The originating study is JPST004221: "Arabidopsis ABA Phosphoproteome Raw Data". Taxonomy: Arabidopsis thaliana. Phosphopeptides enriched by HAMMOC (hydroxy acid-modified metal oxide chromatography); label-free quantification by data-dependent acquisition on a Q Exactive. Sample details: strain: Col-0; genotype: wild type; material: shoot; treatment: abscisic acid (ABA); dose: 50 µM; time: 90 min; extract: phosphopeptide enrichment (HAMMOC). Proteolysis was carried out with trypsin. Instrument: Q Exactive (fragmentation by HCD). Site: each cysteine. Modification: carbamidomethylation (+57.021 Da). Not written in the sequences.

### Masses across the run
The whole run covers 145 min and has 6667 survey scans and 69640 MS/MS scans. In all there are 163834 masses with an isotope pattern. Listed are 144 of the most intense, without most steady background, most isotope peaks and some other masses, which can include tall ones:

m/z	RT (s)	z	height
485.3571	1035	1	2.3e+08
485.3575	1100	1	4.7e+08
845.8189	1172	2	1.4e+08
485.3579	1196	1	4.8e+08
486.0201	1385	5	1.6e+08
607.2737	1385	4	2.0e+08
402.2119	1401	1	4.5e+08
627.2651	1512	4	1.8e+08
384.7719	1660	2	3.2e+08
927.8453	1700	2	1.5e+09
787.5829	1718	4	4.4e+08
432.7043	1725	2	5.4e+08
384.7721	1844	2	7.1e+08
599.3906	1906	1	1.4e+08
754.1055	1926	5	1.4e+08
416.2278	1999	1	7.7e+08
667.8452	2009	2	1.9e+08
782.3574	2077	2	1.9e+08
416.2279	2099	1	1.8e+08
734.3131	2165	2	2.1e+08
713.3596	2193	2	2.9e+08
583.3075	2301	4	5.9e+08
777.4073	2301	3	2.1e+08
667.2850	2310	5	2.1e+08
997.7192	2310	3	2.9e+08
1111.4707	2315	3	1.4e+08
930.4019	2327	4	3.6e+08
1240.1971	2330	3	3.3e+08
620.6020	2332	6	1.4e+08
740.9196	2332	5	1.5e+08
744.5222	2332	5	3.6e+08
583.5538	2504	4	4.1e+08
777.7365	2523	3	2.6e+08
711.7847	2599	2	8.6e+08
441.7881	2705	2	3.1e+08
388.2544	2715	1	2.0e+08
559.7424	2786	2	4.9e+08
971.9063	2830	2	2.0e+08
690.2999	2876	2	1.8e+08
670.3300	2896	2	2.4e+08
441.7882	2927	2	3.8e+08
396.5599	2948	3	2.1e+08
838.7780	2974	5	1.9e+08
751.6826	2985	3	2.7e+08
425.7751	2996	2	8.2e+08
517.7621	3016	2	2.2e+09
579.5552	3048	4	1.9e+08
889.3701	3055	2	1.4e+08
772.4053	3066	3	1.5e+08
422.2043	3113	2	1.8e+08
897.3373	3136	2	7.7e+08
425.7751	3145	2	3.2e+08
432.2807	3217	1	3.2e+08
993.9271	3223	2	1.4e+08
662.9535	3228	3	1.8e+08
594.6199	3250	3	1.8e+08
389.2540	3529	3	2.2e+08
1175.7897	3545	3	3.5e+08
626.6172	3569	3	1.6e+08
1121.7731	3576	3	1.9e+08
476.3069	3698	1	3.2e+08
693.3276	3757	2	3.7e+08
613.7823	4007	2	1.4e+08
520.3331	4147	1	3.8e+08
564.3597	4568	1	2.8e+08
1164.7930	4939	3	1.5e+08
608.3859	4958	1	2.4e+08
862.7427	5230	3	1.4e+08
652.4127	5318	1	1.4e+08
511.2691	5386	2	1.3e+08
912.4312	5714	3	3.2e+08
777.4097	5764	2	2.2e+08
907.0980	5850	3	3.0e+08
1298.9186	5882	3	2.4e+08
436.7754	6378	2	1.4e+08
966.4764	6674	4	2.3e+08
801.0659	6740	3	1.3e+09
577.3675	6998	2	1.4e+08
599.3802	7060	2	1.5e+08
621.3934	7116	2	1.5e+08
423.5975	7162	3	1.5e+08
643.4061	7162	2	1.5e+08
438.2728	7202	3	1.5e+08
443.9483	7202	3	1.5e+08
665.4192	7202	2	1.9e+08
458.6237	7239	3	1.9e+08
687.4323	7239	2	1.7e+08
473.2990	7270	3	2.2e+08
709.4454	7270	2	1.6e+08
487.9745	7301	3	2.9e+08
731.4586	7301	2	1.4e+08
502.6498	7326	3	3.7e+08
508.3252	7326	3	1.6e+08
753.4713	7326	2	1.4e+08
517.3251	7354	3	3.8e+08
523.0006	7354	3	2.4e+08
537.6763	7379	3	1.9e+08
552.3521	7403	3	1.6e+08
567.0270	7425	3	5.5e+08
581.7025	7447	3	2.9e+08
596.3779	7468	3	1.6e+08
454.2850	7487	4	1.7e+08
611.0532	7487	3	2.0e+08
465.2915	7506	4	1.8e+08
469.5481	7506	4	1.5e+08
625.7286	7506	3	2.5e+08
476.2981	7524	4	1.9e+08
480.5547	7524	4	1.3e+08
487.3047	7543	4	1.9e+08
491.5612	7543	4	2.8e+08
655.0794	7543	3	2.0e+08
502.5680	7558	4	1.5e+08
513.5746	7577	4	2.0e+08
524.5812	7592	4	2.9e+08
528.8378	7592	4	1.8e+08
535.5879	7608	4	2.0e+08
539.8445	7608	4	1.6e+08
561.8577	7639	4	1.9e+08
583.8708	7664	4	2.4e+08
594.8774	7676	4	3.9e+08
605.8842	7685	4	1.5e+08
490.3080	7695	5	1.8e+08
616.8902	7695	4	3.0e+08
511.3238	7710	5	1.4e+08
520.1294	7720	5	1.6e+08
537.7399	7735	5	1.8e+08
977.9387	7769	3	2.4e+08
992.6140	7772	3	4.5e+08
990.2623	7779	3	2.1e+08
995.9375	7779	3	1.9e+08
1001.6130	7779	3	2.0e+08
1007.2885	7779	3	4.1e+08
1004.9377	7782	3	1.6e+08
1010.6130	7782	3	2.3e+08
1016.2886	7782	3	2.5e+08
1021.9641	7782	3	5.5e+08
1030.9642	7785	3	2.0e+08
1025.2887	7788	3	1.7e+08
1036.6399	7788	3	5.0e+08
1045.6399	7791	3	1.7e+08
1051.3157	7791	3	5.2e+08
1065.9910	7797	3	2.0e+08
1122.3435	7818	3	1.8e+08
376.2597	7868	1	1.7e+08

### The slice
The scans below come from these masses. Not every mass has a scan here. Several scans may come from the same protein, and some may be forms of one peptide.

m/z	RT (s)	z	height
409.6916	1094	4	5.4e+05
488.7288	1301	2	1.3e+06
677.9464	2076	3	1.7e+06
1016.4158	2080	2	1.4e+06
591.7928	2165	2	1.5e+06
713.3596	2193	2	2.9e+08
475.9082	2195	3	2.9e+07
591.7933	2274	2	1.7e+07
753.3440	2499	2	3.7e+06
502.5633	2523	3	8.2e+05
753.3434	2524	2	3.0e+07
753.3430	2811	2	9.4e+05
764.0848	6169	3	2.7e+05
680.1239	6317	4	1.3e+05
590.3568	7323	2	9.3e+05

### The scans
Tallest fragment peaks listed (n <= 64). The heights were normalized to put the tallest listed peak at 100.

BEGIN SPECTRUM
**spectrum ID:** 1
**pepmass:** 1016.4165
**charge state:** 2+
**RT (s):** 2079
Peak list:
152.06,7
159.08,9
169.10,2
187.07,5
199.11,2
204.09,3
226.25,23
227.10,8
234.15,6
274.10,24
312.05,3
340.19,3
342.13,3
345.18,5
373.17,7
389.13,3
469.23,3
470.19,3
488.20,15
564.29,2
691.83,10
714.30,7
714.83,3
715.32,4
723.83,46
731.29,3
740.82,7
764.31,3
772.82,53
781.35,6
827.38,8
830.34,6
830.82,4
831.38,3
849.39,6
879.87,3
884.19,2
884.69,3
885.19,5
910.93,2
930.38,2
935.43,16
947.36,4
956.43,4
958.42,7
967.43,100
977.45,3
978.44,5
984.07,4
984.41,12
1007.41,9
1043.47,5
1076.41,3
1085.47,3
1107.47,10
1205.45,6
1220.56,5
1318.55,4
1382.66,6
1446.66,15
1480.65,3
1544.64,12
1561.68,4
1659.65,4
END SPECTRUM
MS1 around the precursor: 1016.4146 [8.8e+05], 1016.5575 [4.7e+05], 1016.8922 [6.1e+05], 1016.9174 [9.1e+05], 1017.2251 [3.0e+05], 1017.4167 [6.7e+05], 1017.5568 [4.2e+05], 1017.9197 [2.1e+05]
Candidates: {"SGEVDPEIEESES[Phospho]M[Oxidation]NRK": "90%", "SGEVDPEIEES[Phospho]ESM[Oxidation]NRK": "5%"}
The site of the modification is ambiguous.
Ions assigned (best match): internal GE-CO = 159.08, internal GE = 187.07, internal PE-CO = 199.11, internal PE = 227.10, b(3) = 274.10, internal PEI = 340.19, internal DPE = 342.13, a(4) = 345.18, b(4) = 373.17, internal PEIE = 469.23, b(5)-H2O = 470.19, b(5) = 488.20, y(4) = 564.29, b(7) = 714.30, y(12)-H3PO4++ = 723.83, y(5) = 731.29, y(12)-CH4SO++ = 740.82, y(12)-NH3++ = 764.31, y(12)++ = 772.82, y(13)-H3PO4++ = 781.35, b(8) = 827.38, y(13)++ = 830.34, y(7)-H3PO4 = 849.39, y(14)++ = 879.87, y(7) = 947.36, b(9) = 956.43, p-H3PO4++ = 967.43, y(8)-H3PO4 = 978.44, p-CH4SO++ = 984.41, p-H2O++ = 1007.41, y(8) = 1076.41, b(10) = 1085.47, y(9)-H3PO4 = 1107.47, y(9) = 1205.45, y(10)-H3PO4 = 1220.56, y(10) = 1318.55, y(12)-H3PO4 = 1446.66, y(12) = 1544.64, y(13)-H3PO4 = 1561.68, y(13) = 1659.65

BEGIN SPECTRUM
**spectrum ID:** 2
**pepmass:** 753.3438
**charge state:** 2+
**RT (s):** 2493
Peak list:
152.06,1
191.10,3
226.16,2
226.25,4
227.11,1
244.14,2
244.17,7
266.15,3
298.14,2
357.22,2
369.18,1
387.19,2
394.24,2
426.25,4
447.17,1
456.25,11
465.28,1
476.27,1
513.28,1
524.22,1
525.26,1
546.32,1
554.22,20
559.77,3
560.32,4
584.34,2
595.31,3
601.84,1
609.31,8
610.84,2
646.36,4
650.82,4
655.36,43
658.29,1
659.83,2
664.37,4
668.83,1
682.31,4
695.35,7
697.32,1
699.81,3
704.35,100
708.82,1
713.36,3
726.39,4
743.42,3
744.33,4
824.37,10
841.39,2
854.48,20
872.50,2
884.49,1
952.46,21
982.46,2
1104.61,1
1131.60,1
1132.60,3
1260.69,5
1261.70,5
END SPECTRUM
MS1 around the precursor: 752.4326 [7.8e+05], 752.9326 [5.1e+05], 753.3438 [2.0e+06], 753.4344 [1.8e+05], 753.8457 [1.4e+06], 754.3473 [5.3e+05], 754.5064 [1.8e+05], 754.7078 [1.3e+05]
Candidates: {"SRLS[Phospho]SAAAKPS[Phospho]VTA": "98%"}
Ions assigned: y(2) = 191.10, internal KP = 226.16, b(2)-NH3 = 227.11, b(2) = 244.14, b(3) = 357.22, b(4)-H3PO4 = 426.25, y(5)-H3PO4 = 456.25, b(10)-H3PO4++ = 476.27, b(5)-H3PO4 = 513.28, b(4) = 524.22, b(10)++ = 525.26, y(5) = 554.22, b(11)-H3PO4++ = 559.77, y(6)-H3PO4 = 584.34, b(12)-H3PO4++ = 609.31, b(12)++ = 658.29, b(13)-H3PO4++ = 659.83, b(13)-H2O++ = 699.81, p-H3PO4++ = 704.35, b(13)++ = 708.82, b(8)-H3PO4 = 726.39, p-H2O++ = 744.33, b(8) = 824.37, b(9)-H3PO4 = 854.48, y(10)-H3PO4 = 884.49, b(9) = 952.46, y(10) = 982.46

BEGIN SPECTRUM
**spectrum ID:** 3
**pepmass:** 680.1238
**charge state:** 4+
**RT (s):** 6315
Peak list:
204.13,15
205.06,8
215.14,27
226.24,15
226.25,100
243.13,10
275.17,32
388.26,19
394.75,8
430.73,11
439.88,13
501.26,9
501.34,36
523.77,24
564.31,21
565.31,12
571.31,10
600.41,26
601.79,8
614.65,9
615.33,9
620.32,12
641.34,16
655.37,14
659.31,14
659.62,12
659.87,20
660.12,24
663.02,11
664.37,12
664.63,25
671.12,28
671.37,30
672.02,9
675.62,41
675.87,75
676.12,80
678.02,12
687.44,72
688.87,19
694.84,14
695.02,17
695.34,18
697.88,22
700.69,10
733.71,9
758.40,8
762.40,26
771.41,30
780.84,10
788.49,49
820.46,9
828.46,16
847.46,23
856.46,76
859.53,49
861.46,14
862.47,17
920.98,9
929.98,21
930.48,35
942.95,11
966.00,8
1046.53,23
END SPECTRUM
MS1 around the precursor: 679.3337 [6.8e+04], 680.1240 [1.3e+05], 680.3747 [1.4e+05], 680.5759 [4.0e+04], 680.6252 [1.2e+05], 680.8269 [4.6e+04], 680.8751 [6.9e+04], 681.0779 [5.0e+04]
Candidates: {"EIGKFQGVVEHGLFLGM[Oxidation]ATSVIIAGK": "99%"}
Ions assigned: y(2) = 204.13, internal GM[Oxidation] = 205.06, a(2) = 215.14, b(2) = 243.13, y(3) = 275.17, y(4) = 388.26, y(8)++ = 394.75, y(5) = 501.34, b(16)+++ = 571.31, y(6) = 600.41, b(17)+++ = 620.32, b(12)++ = 641.34, p-H2O++++ = 675.62, p-NH3++++ = 675.87, p-NH3++++ iso1 = 676.12, y(7) = 687.44, b(13)-H2O++ = 688.87, b(13)++ = 697.88, b(14)-H2O++ = 762.40, b(14)++ = 771.41, y(8) = 788.49, b(16)-H2O++ = 847.46, b(16)++ = 856.46, y(9) = 859.53, b(17)-H2O++ = 920.98, b(17)++ = 929.98, b(17)++ iso1 = 930.48

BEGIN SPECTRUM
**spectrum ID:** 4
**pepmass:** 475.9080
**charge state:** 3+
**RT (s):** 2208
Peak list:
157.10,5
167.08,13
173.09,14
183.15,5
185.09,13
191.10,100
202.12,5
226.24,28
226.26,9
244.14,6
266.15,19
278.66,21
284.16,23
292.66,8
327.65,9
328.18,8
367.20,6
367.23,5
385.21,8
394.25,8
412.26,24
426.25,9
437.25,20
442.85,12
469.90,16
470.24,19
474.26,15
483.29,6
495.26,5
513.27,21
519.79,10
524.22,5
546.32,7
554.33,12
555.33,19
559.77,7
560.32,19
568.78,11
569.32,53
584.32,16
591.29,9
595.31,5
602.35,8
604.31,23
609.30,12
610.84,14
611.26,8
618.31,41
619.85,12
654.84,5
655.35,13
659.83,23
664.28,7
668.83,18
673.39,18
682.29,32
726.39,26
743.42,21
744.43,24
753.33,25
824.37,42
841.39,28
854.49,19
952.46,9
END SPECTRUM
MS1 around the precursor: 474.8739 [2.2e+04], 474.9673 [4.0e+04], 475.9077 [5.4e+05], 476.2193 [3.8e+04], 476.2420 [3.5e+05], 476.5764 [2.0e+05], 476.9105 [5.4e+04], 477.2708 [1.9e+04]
Against scan 2, the neutral mass is about 79.97 Da lighter. The peaks in common include scan 2's b(2), b(4), b(8), b(9) and y(2). Shifted by that mass, divided by the ion's charge: scan 2's b(12)++ to 618.31, b(13)++ to 668.83, y(5) to 474.26.
Candidates: {"SRLS[Phospho]SAAAKPSVTA": "85%", "S[Phospho]RLSSAAAKPSVTA": "10%"}
The site of the modification is ambiguous.
Ions assigned (best match): internal PS-CO = 157.10, internal PS-H2O = 167.08, y(2)-H2O = 173.09, internal PS = 185.09, y(2) = 191.10, b(2) = 244.14, internal PSV-H2O = 266.15, internal PSV = 284.16, b(6)-H3PO4++ = 292.66, b(7)-H3PO4++ = 328.18, internal PSVT = 385.21, internal KPSV = 412.26, b(4)-H3PO4 = 426.25, p-H2O+++ = 469.90, p-H2O+++ iso1 = 470.24, y(5) = 474.26, b(5)-H3PO4 = 513.27, b(11)-H3PO4++ = 519.79, b(4) = 524.22, b(11)-H2O++ = 559.77, b(11)++ = 568.78, b(12)-H3PO4++ = 569.32, b(6)-H3PO4 = 584.32, y(6) = 602.35, b(12)-H2O++ = 609.30, b(5) = 611.26, b(12)++ = 618.31, b(13)-H3PO4++ = 619.85, b(7)-H3PO4 = 655.35, b(13)-H2O++ = 659.83, b(6)-H2O = 664.28, b(13)++ = 668.83, y(7) = 673.39, b(6) = 682.29, b(8)-H3PO4 = 726.39, y(8) = 744.43, b(7) = 753.33, b(8) = 824.37, b(9)-H3PO4 = 854.49, b(9) = 952.46

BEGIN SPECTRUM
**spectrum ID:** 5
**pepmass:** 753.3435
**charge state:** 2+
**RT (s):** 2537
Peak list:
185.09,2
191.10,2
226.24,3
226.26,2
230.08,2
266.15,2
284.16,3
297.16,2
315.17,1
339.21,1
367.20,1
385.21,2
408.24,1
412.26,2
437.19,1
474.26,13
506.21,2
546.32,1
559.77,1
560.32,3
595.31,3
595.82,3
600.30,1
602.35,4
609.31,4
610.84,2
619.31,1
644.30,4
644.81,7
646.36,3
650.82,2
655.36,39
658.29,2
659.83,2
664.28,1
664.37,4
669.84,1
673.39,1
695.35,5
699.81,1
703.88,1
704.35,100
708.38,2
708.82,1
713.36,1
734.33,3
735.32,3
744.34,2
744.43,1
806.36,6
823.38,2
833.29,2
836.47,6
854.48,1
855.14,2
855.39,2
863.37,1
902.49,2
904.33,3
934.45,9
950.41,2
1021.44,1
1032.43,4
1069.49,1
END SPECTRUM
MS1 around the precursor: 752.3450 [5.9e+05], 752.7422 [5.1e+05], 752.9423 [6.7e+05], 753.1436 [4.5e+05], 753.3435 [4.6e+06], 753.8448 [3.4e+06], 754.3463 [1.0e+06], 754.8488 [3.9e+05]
The same precursor as scan 2. A modification may sit on another residue here, which would move the fragments between the two sites. Recurring here: scan 2's b(12)++, b(13)++ and y(2).
Candidates: {"S[Phospho]RLS[Phospho]SAAAKPSVTA": "98%"}
Ions assigned: internal PS = 185.09, y(2) = 191.10, internal PSV-H2O = 266.15, internal PSV = 284.16, b(3)-H3PO4 = 339.21, internal PSVT = 385.21, y(9)++ = 408.24, internal KPSV = 412.26, b(3) = 437.19, y(5) = 474.26, b(4)-H3PO4 = 506.21, b(11)-H3PO4++ = 559.77, y(6) = 602.35, b(12)-H3PO4++ = 609.31, b(12)++ = 658.29, b(13)-H3PO4++ = 659.83, b(6)-H3PO4 = 664.28, y(13)++ = 669.84, y(7) = 673.39, b(13)-H2O++ = 699.81, p-H3PO4++ = 704.35, b(13)++ = 708.82, b(7)-H3PO4 = 735.32, p-H2O++ = 744.34, y(8) = 744.43, b(8)-H3PO4 = 806.36, b(7) = 833.29, y(10) = 902.49, b(8) = 904.33, b(9)-H3PO4 = 934.45, b(9) = 1032.43, y(11) = 1069.49

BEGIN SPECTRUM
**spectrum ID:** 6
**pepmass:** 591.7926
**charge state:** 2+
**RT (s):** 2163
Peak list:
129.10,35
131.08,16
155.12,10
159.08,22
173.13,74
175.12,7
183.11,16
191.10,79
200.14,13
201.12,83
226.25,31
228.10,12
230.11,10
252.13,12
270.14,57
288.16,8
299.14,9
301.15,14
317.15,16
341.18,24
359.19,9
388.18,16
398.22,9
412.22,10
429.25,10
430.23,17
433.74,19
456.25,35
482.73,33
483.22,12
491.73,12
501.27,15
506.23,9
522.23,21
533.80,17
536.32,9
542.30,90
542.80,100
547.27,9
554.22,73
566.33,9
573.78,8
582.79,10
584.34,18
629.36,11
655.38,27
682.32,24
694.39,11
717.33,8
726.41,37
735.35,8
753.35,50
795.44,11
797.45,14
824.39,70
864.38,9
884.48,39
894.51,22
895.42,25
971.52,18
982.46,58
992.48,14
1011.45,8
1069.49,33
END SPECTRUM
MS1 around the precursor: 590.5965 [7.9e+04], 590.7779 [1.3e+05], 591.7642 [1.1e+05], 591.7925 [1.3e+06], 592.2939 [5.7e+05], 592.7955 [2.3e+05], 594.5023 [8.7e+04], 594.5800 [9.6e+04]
Compared with scan 5, this peptide measures about 323.10 Da lighter. The peaks in common include that scan's y(2) and y(11). Shifted by that mass, divided by the ion's charge: scan 5's b(13)++ to 547.27 (b(11)++ here).
Candidates: {"LSSAAAKPS[Phospho]VTA": "99%"}
Ions assigned: internal SA-CO = 131.08, internal SA = 159.08, a(2) = 173.13, b(2)-H2O = 183.11, y(2) = 191.10, internal AK = 200.14, b(2) = 201.12, internal SAA = 230.11, b(3)-H2O = 270.14, b(3) = 288.16, internal SAAA = 301.15, internal SSAA = 317.15, b(4)-H2O = 341.18, b(4) = 359.19, b(9)-H3PO4++ = 398.22, b(5)-H2O = 412.22, b(5) = 430.23, y(5)-H3PO4 = 456.25, y(10)-H2O++ = 482.73, y(10)-NH3++ = 483.22, y(10)++ = 491.73, b(6) = 501.27, p-H3PO4++ = 542.80, b(11)++ = 547.27, y(5) = 554.22, p-H2O++ = 582.79, y(6)-H3PO4 = 584.34, b(7) = 629.36, y(7)-H3PO4 = 655.38, y(6) = 682.32, b(8) = 726.41, y(7)-H2O = 735.35, y(7) = 753.35, b(9)-H3PO4 = 795.44, y(9)-H3PO4 = 797.45, y(8) = 824.39, y(10)-H3PO4 = 884.48, b(10)-H3PO4 = 894.51, y(11)-H3PO4 = 971.52, y(10) = 982.46, b(10) = 992.48, y(11) = 1069.49

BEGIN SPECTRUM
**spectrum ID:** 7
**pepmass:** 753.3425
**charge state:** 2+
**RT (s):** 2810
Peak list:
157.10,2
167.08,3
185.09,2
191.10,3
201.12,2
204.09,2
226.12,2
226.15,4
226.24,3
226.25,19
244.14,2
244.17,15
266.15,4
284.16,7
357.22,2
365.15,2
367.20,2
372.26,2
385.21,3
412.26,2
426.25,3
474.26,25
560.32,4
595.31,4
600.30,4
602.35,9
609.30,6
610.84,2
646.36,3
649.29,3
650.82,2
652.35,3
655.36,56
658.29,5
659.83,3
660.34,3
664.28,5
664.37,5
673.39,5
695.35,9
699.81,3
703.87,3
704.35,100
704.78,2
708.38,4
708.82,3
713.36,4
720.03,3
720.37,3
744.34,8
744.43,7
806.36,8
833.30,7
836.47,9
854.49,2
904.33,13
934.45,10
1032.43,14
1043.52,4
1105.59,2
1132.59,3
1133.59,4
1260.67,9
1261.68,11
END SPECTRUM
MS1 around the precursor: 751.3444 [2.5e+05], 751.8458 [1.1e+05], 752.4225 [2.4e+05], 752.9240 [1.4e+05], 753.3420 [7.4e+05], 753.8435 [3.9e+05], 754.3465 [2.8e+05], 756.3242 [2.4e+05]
The same precursor as scan 5, but 5 min later. A modification may sit on another residue here, which would move the fragments between the two sites. Shared peaks include scan 5's b(9), b(12)++, b(13)++, y(2), y(5), y(6), y(7) and y(8).
Candidates: {"SRLS[Phospho]S[Phospho]AAAKPSVTA": "98%"}
Ions assigned: internal PS-CO = 157.10, internal PS-H2O = 167.08, internal PS = 185.09, y(2) = 191.10, internal VT = 201.12, internal KP = 226.15, b(2) = 244.14, internal PSV-H2O = 266.15, internal PSV = 284.16, b(3) = 357.22, internal PSVT = 385.21, internal KPSV = 412.26, b(4)-H3PO4 = 426.25, y(5) = 474.26, y(6) = 602.35, b(12)-H3PO4++ = 609.30, b(12)-H2O++ = 649.29, b(12)++ = 658.29, b(13)-H3PO4++ = 659.83, b(13)-H3PO4++ iso1 = 660.34, b(6)-H3PO4 = 664.28, y(7) = 673.39, b(13)-H2O++ = 699.81, p-H3PO4++ = 704.35, b(13)++ = 708.82, p-H2O++ = 744.34, y(8) = 744.43, b(8)-H3PO4 = 806.36, b(7) = 833.30, b(8) = 904.33, b(9)-H3PO4 = 934.45, b(9) = 1032.43

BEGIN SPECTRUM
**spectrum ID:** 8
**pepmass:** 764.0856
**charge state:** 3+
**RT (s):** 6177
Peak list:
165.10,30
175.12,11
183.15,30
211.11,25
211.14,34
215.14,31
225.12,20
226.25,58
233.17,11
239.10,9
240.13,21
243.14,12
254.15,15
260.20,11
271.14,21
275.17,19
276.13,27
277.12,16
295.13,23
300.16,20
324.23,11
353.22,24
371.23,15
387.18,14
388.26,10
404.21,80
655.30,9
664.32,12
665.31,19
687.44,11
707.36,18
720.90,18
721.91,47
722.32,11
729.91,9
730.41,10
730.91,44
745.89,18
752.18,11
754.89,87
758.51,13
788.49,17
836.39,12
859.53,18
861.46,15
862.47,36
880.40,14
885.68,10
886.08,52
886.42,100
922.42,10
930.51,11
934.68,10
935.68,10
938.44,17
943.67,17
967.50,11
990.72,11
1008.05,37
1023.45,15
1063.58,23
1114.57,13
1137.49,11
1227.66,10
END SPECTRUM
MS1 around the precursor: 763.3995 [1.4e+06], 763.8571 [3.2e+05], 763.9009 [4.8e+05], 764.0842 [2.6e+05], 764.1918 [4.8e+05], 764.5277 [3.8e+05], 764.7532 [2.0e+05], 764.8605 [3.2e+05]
Compared with scan 3, the neutral mass is about 427.23 Da lighter. Recurring here: scan 3's y(3), y(4), y(7), y(8) and y(9).
Candidates: {"FQGVVEHGLFLGM[Oxidation]ATSVIIAGK": "90%"}
Ions assigned: y(3) = 275.17, b(2) = 276.13, y(4)-NH3 = 371.23, y(4) = 388.26, y(7) = 687.44, b(13)-H2O++ = 707.36, y(8) = 788.49, y(9) = 859.53, b(9) = 967.50, y(20)++ = 1008.05, y(11) = 1063.58, b(10) = 1114.57, b(11) = 1227.66

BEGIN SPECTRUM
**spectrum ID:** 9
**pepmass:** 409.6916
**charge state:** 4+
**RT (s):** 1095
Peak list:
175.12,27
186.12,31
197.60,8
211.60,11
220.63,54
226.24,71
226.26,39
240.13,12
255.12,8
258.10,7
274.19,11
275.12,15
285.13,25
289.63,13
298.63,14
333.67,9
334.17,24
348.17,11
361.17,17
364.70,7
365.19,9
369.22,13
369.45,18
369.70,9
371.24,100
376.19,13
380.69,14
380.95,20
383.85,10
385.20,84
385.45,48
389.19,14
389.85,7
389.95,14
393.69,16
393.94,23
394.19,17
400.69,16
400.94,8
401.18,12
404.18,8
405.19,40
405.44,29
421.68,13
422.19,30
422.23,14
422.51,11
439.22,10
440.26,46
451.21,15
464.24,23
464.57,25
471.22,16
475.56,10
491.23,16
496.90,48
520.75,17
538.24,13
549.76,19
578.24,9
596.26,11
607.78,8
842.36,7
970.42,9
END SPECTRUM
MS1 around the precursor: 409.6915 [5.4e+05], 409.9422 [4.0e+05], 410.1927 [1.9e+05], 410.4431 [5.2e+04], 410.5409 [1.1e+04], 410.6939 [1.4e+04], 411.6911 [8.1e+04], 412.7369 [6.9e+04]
Candidates: {"FHHSSVM[Oxidation]QKS[Phospho]PVR": "99%"}
Ions assigned: y(1) = 175.12, y(3)++ = 186.12, b(3)++ = 211.60, y(4)-H3PO4++ = 220.63, b(4)++ = 255.12, y(2) = 274.19, internal HH = 275.12, b(2) = 285.13, b(5)-H2O++ = 289.63, b(5)++ = 298.63, y(5)++ = 333.67, b(6)++ = 348.17, y(3) = 371.24, p-H3PO4++++ = 385.20, p-H3PO4++++ iso1 = 385.45, y(6)-NH3++ = 389.19, p-CH4SO++++ = 393.69, p-CH4SO++++ iso1 = 393.94, p-CH4SO++++ iso2 = 394.19, b(3)-H2O = 404.18, p-H2O++++ = 405.19, p-NH3++++ = 405.44, b(7)++ = 421.68, b(3) = 422.19, y(7)-H3PO4++ = 422.23, b(10)+++ = 422.51, y(7)-CH4SO++ = 439.22, y(4)-H3PO4 = 440.26, y(11)+++ = 451.21, y(7)++ = 471.22, y(12)+++ = 496.90, y(8)++ = 520.75, y(4) = 538.24, b(9)++ = 549.76, b(5)-H2O = 578.24, b(5) = 596.26, y(10)++ = 607.78, b(7) = 842.36, b(8) = 970.42

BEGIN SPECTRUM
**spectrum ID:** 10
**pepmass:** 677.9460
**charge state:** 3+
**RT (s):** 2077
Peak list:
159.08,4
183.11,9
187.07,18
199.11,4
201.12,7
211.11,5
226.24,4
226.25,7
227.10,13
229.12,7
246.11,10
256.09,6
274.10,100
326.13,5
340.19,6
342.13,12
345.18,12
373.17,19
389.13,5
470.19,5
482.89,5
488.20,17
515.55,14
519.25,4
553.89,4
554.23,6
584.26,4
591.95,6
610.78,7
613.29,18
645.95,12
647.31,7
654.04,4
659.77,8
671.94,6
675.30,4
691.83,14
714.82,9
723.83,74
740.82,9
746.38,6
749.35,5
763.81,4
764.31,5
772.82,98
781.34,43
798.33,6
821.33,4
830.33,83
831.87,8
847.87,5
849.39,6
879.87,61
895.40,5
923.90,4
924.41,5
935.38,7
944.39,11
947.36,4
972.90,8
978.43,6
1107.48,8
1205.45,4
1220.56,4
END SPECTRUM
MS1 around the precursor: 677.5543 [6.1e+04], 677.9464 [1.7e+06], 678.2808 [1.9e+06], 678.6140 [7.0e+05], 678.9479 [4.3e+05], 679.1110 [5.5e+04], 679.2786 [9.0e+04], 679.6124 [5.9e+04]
Same neutral mass as scan 1, at another charge and at about the same time. Shared peaks include that scan's b(3), b(4), b(5), y(7), y(9), y(12)++, y(13)++ and y(14)++.
Candidates: {"SGEVDPEIEESES[Phospho]M[Oxidation]NRK": "60%", "SGEVDPEIEES[Phospho]ESM[Oxidation]NRK": "40%"}
The site of the modification is ambiguous.
Ions assigned (best match): internal GE-CO = 159.08, internal GE = 187.07, internal PE-CO = 199.11, internal EV-CO = 201.12, internal EV-H2O = 211.11, internal PE = 227.10, internal EV = 229.12, a(3) = 246.11, b(3)-H2O = 256.09, b(3) = 274.10, internal PEI = 340.19, internal DPE = 342.13, a(4) = 345.18, b(4) = 373.17, b(5)-H2O = 470.19, b(5) = 488.20, y(10)-H3PO4++ = 610.78, y(10)++ = 659.77, p-H2O+++ = 671.94, y(11)-H3PO4++ = 675.30, y(12)-H3PO4++ = 723.83, y(12)-CH4SO++ = 740.82, y(12)-H2O++ = 763.81, y(12)-NH3++ = 764.31, y(12)++ = 772.82, y(13)-H3PO4++ = 781.34, y(13)-CH4SO++ = 798.33, y(13)-H2O++ = 821.33, y(13)++ = 830.33, y(14)-CH4SO++ = 847.87, y(7)-H3PO4 = 849.39, y(14)++ = 879.87, y(15)-H3PO4++ = 895.40, y(16)-H3PO4++ = 923.90, y(16)-H3PO4++ iso1 = 924.41, y(15)-H2O++ = 935.38, y(15)++ = 944.39, y(7) = 947.36, y(16)++ = 972.90, y(8)-H3PO4 = 978.43, y(9)-H3PO4 = 1107.48, y(9) = 1205.45, y(10)-H3PO4 = 1220.56

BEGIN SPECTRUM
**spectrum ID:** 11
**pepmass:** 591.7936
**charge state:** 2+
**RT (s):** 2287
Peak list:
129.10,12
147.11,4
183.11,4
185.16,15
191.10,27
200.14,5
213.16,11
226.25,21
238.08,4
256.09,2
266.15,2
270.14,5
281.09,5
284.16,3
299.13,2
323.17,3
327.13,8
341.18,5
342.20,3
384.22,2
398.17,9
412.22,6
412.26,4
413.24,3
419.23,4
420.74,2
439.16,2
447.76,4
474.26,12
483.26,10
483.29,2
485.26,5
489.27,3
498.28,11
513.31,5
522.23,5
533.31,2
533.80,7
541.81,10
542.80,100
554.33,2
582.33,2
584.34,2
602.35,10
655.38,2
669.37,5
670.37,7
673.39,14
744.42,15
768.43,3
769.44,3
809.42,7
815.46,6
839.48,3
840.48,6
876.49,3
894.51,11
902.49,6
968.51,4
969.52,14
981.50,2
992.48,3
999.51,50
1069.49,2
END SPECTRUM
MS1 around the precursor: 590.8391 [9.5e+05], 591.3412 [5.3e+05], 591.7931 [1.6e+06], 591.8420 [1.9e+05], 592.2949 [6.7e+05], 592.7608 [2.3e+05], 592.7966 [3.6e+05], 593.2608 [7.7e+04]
The same precursor as scan 6, but 2 min later. A modification may sit on another residue here, which would move the fragments between the two sites. The peaks in common include that scan's b(10), y(2) and y(11).
Candidates: {"LS[Phospho]SAAAKPSVTA": "99%"}
Ions assigned: b(2)-H3PO4 = 183.11, y(2) = 191.10, internal AK = 200.14, internal PSV-H2O = 266.15, b(3)-H3PO4 = 270.14, b(2) = 281.09, internal PSV = 284.16, b(4)-H3PO4 = 341.18, internal AKPS = 384.22, b(5)-H3PO4 = 412.22, internal KPSV = 412.26, b(4) = 439.16, b(10)-H3PO4++ = 447.76, y(5) = 474.26, b(6)-H3PO4 = 483.26, b(11)-H3PO4++ = 498.28, p-H3PO4++ = 542.80, y(6)-H2O = 584.34, y(6) = 602.35, y(7)-H2O = 655.38, y(7) = 673.39, y(8) = 744.42, y(9) = 815.46, b(10)-H3PO4 = 894.51, y(10) = 902.49, b(10) = 992.48, y(11) = 1069.49
Apparently also in the isolation window: VLEAVHIASNK (2+, m/z 590.84): y(1) = 147.11, b(2) = 213.16, b(3) = 342.20, b(4) = 413.24, y(4) = 419.23, y(6) = 669.37, y(7) = 768.43, y(8) = 839.48, y(9) = 968.51

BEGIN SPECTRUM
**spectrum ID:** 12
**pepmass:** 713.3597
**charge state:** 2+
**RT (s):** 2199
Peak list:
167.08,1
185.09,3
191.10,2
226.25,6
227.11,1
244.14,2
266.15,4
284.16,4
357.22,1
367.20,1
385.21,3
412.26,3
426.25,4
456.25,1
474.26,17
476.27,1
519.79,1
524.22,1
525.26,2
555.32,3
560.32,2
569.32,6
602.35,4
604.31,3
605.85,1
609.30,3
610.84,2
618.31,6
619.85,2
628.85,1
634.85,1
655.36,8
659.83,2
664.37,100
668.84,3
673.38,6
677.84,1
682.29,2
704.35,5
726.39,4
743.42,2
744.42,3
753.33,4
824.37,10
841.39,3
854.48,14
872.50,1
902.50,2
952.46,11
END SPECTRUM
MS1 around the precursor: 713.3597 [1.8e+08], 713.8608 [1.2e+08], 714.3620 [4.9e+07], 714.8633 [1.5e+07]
Same neutral mass as scan 4, at another charge and at about the same time. The peaks in common include scan 4's b(8), b(9), b(12)++, b(13)++, y(2), y(5), y(6) and y(8).
Candidates: {"SRLS[Phospho]SAAAKPSVTA": "99%"}
Ions assigned: internal PS-H2O = 167.08, internal PS = 185.09, y(2) = 191.10, b(2)-NH3 = 227.11, b(2) = 244.14, internal PSV-H2O = 266.15, internal PSV = 284.16, b(3) = 357.22, internal PSVT = 385.21, internal KPSV = 412.26, b(4)-H3PO4 = 426.25, y(5)-H2O = 456.25, y(5) = 474.26, b(10)-H3PO4++ = 476.27, b(11)-H3PO4++ = 519.79, b(4) = 524.22, b(10)++ = 525.26, b(12)-H3PO4++ = 569.32, y(6) = 602.35, b(12)-H2O++ = 609.30, b(12)++ = 618.31, b(13)-H3PO4++ = 619.85, b(13)-H2O++ = 659.83, p-H3PO4++ = 664.37, b(13)++ = 668.84, b(6) = 682.29, p-H2O++ = 704.35, b(8)-H3PO4 = 726.39, y(8) = 744.42, b(7) = 753.33, b(8) = 824.37, b(9)-H3PO4 = 854.48, y(10) = 902.50, b(9) = 952.46

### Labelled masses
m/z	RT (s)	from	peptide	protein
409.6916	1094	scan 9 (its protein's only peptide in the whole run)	FHHSSVM[Oxidation]QKS[Phospho]PVR	PBL2 (rests on one peptide)
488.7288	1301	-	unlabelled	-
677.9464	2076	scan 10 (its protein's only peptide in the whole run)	SGEVDPEIEESES[Phospho]M[Oxidation]NRK (site uncertain)	PSKR1 (rests on one peptide)
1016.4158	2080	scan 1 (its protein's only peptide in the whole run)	SGEVDPEIEESES[Phospho]M[Oxidation]NRK (site uncertain)	PSKR1 (rests on one peptide)
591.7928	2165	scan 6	LSSAAAKPS[Phospho]VTA	RPS6A
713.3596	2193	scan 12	SRLS[Phospho]SAAAKPSVTA	RPS6A
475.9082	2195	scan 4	SRLS[Phospho]SAAAKPSVTA (site uncertain)	RPS6A
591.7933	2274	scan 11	LS[Phospho]SAAAKPSVTA	RPS6A
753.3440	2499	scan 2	SRLS[Phospho]SAAAKPS[Phospho]VTA	RPS6A
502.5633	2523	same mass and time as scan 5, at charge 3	S[Phospho]RLS[Phospho]SAAAKPSVTA	RPS6A
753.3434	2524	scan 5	S[Phospho]RLS[Phospho]SAAAKPSVTA	RPS6A
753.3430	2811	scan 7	SRLS[Phospho]S[Phospho]AAAKPSVTA	RPS6A
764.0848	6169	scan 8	FQGVVEHGLFLGM[Oxidation]ATSVIIAGK	RPI3
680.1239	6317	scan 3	EIGKFQGVVEHGLFLGM[Oxidation]ATSVIIAGK	RPI3
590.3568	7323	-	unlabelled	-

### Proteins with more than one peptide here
- Scans 2, 4, 5, 6, 7, 11 and 12: 2 peptides of Small ribosomal subunit protein eS6z (RPS6A, O48549). These scans cover residues 237-250 of its 250 residues.
- Scans 3 and 8: 2 peptides of Probable ribose-5-phosphate isomerase 3, chloroplastic (RPI3, Q9S726). These scans cover residues 243-268 of its 276 residues.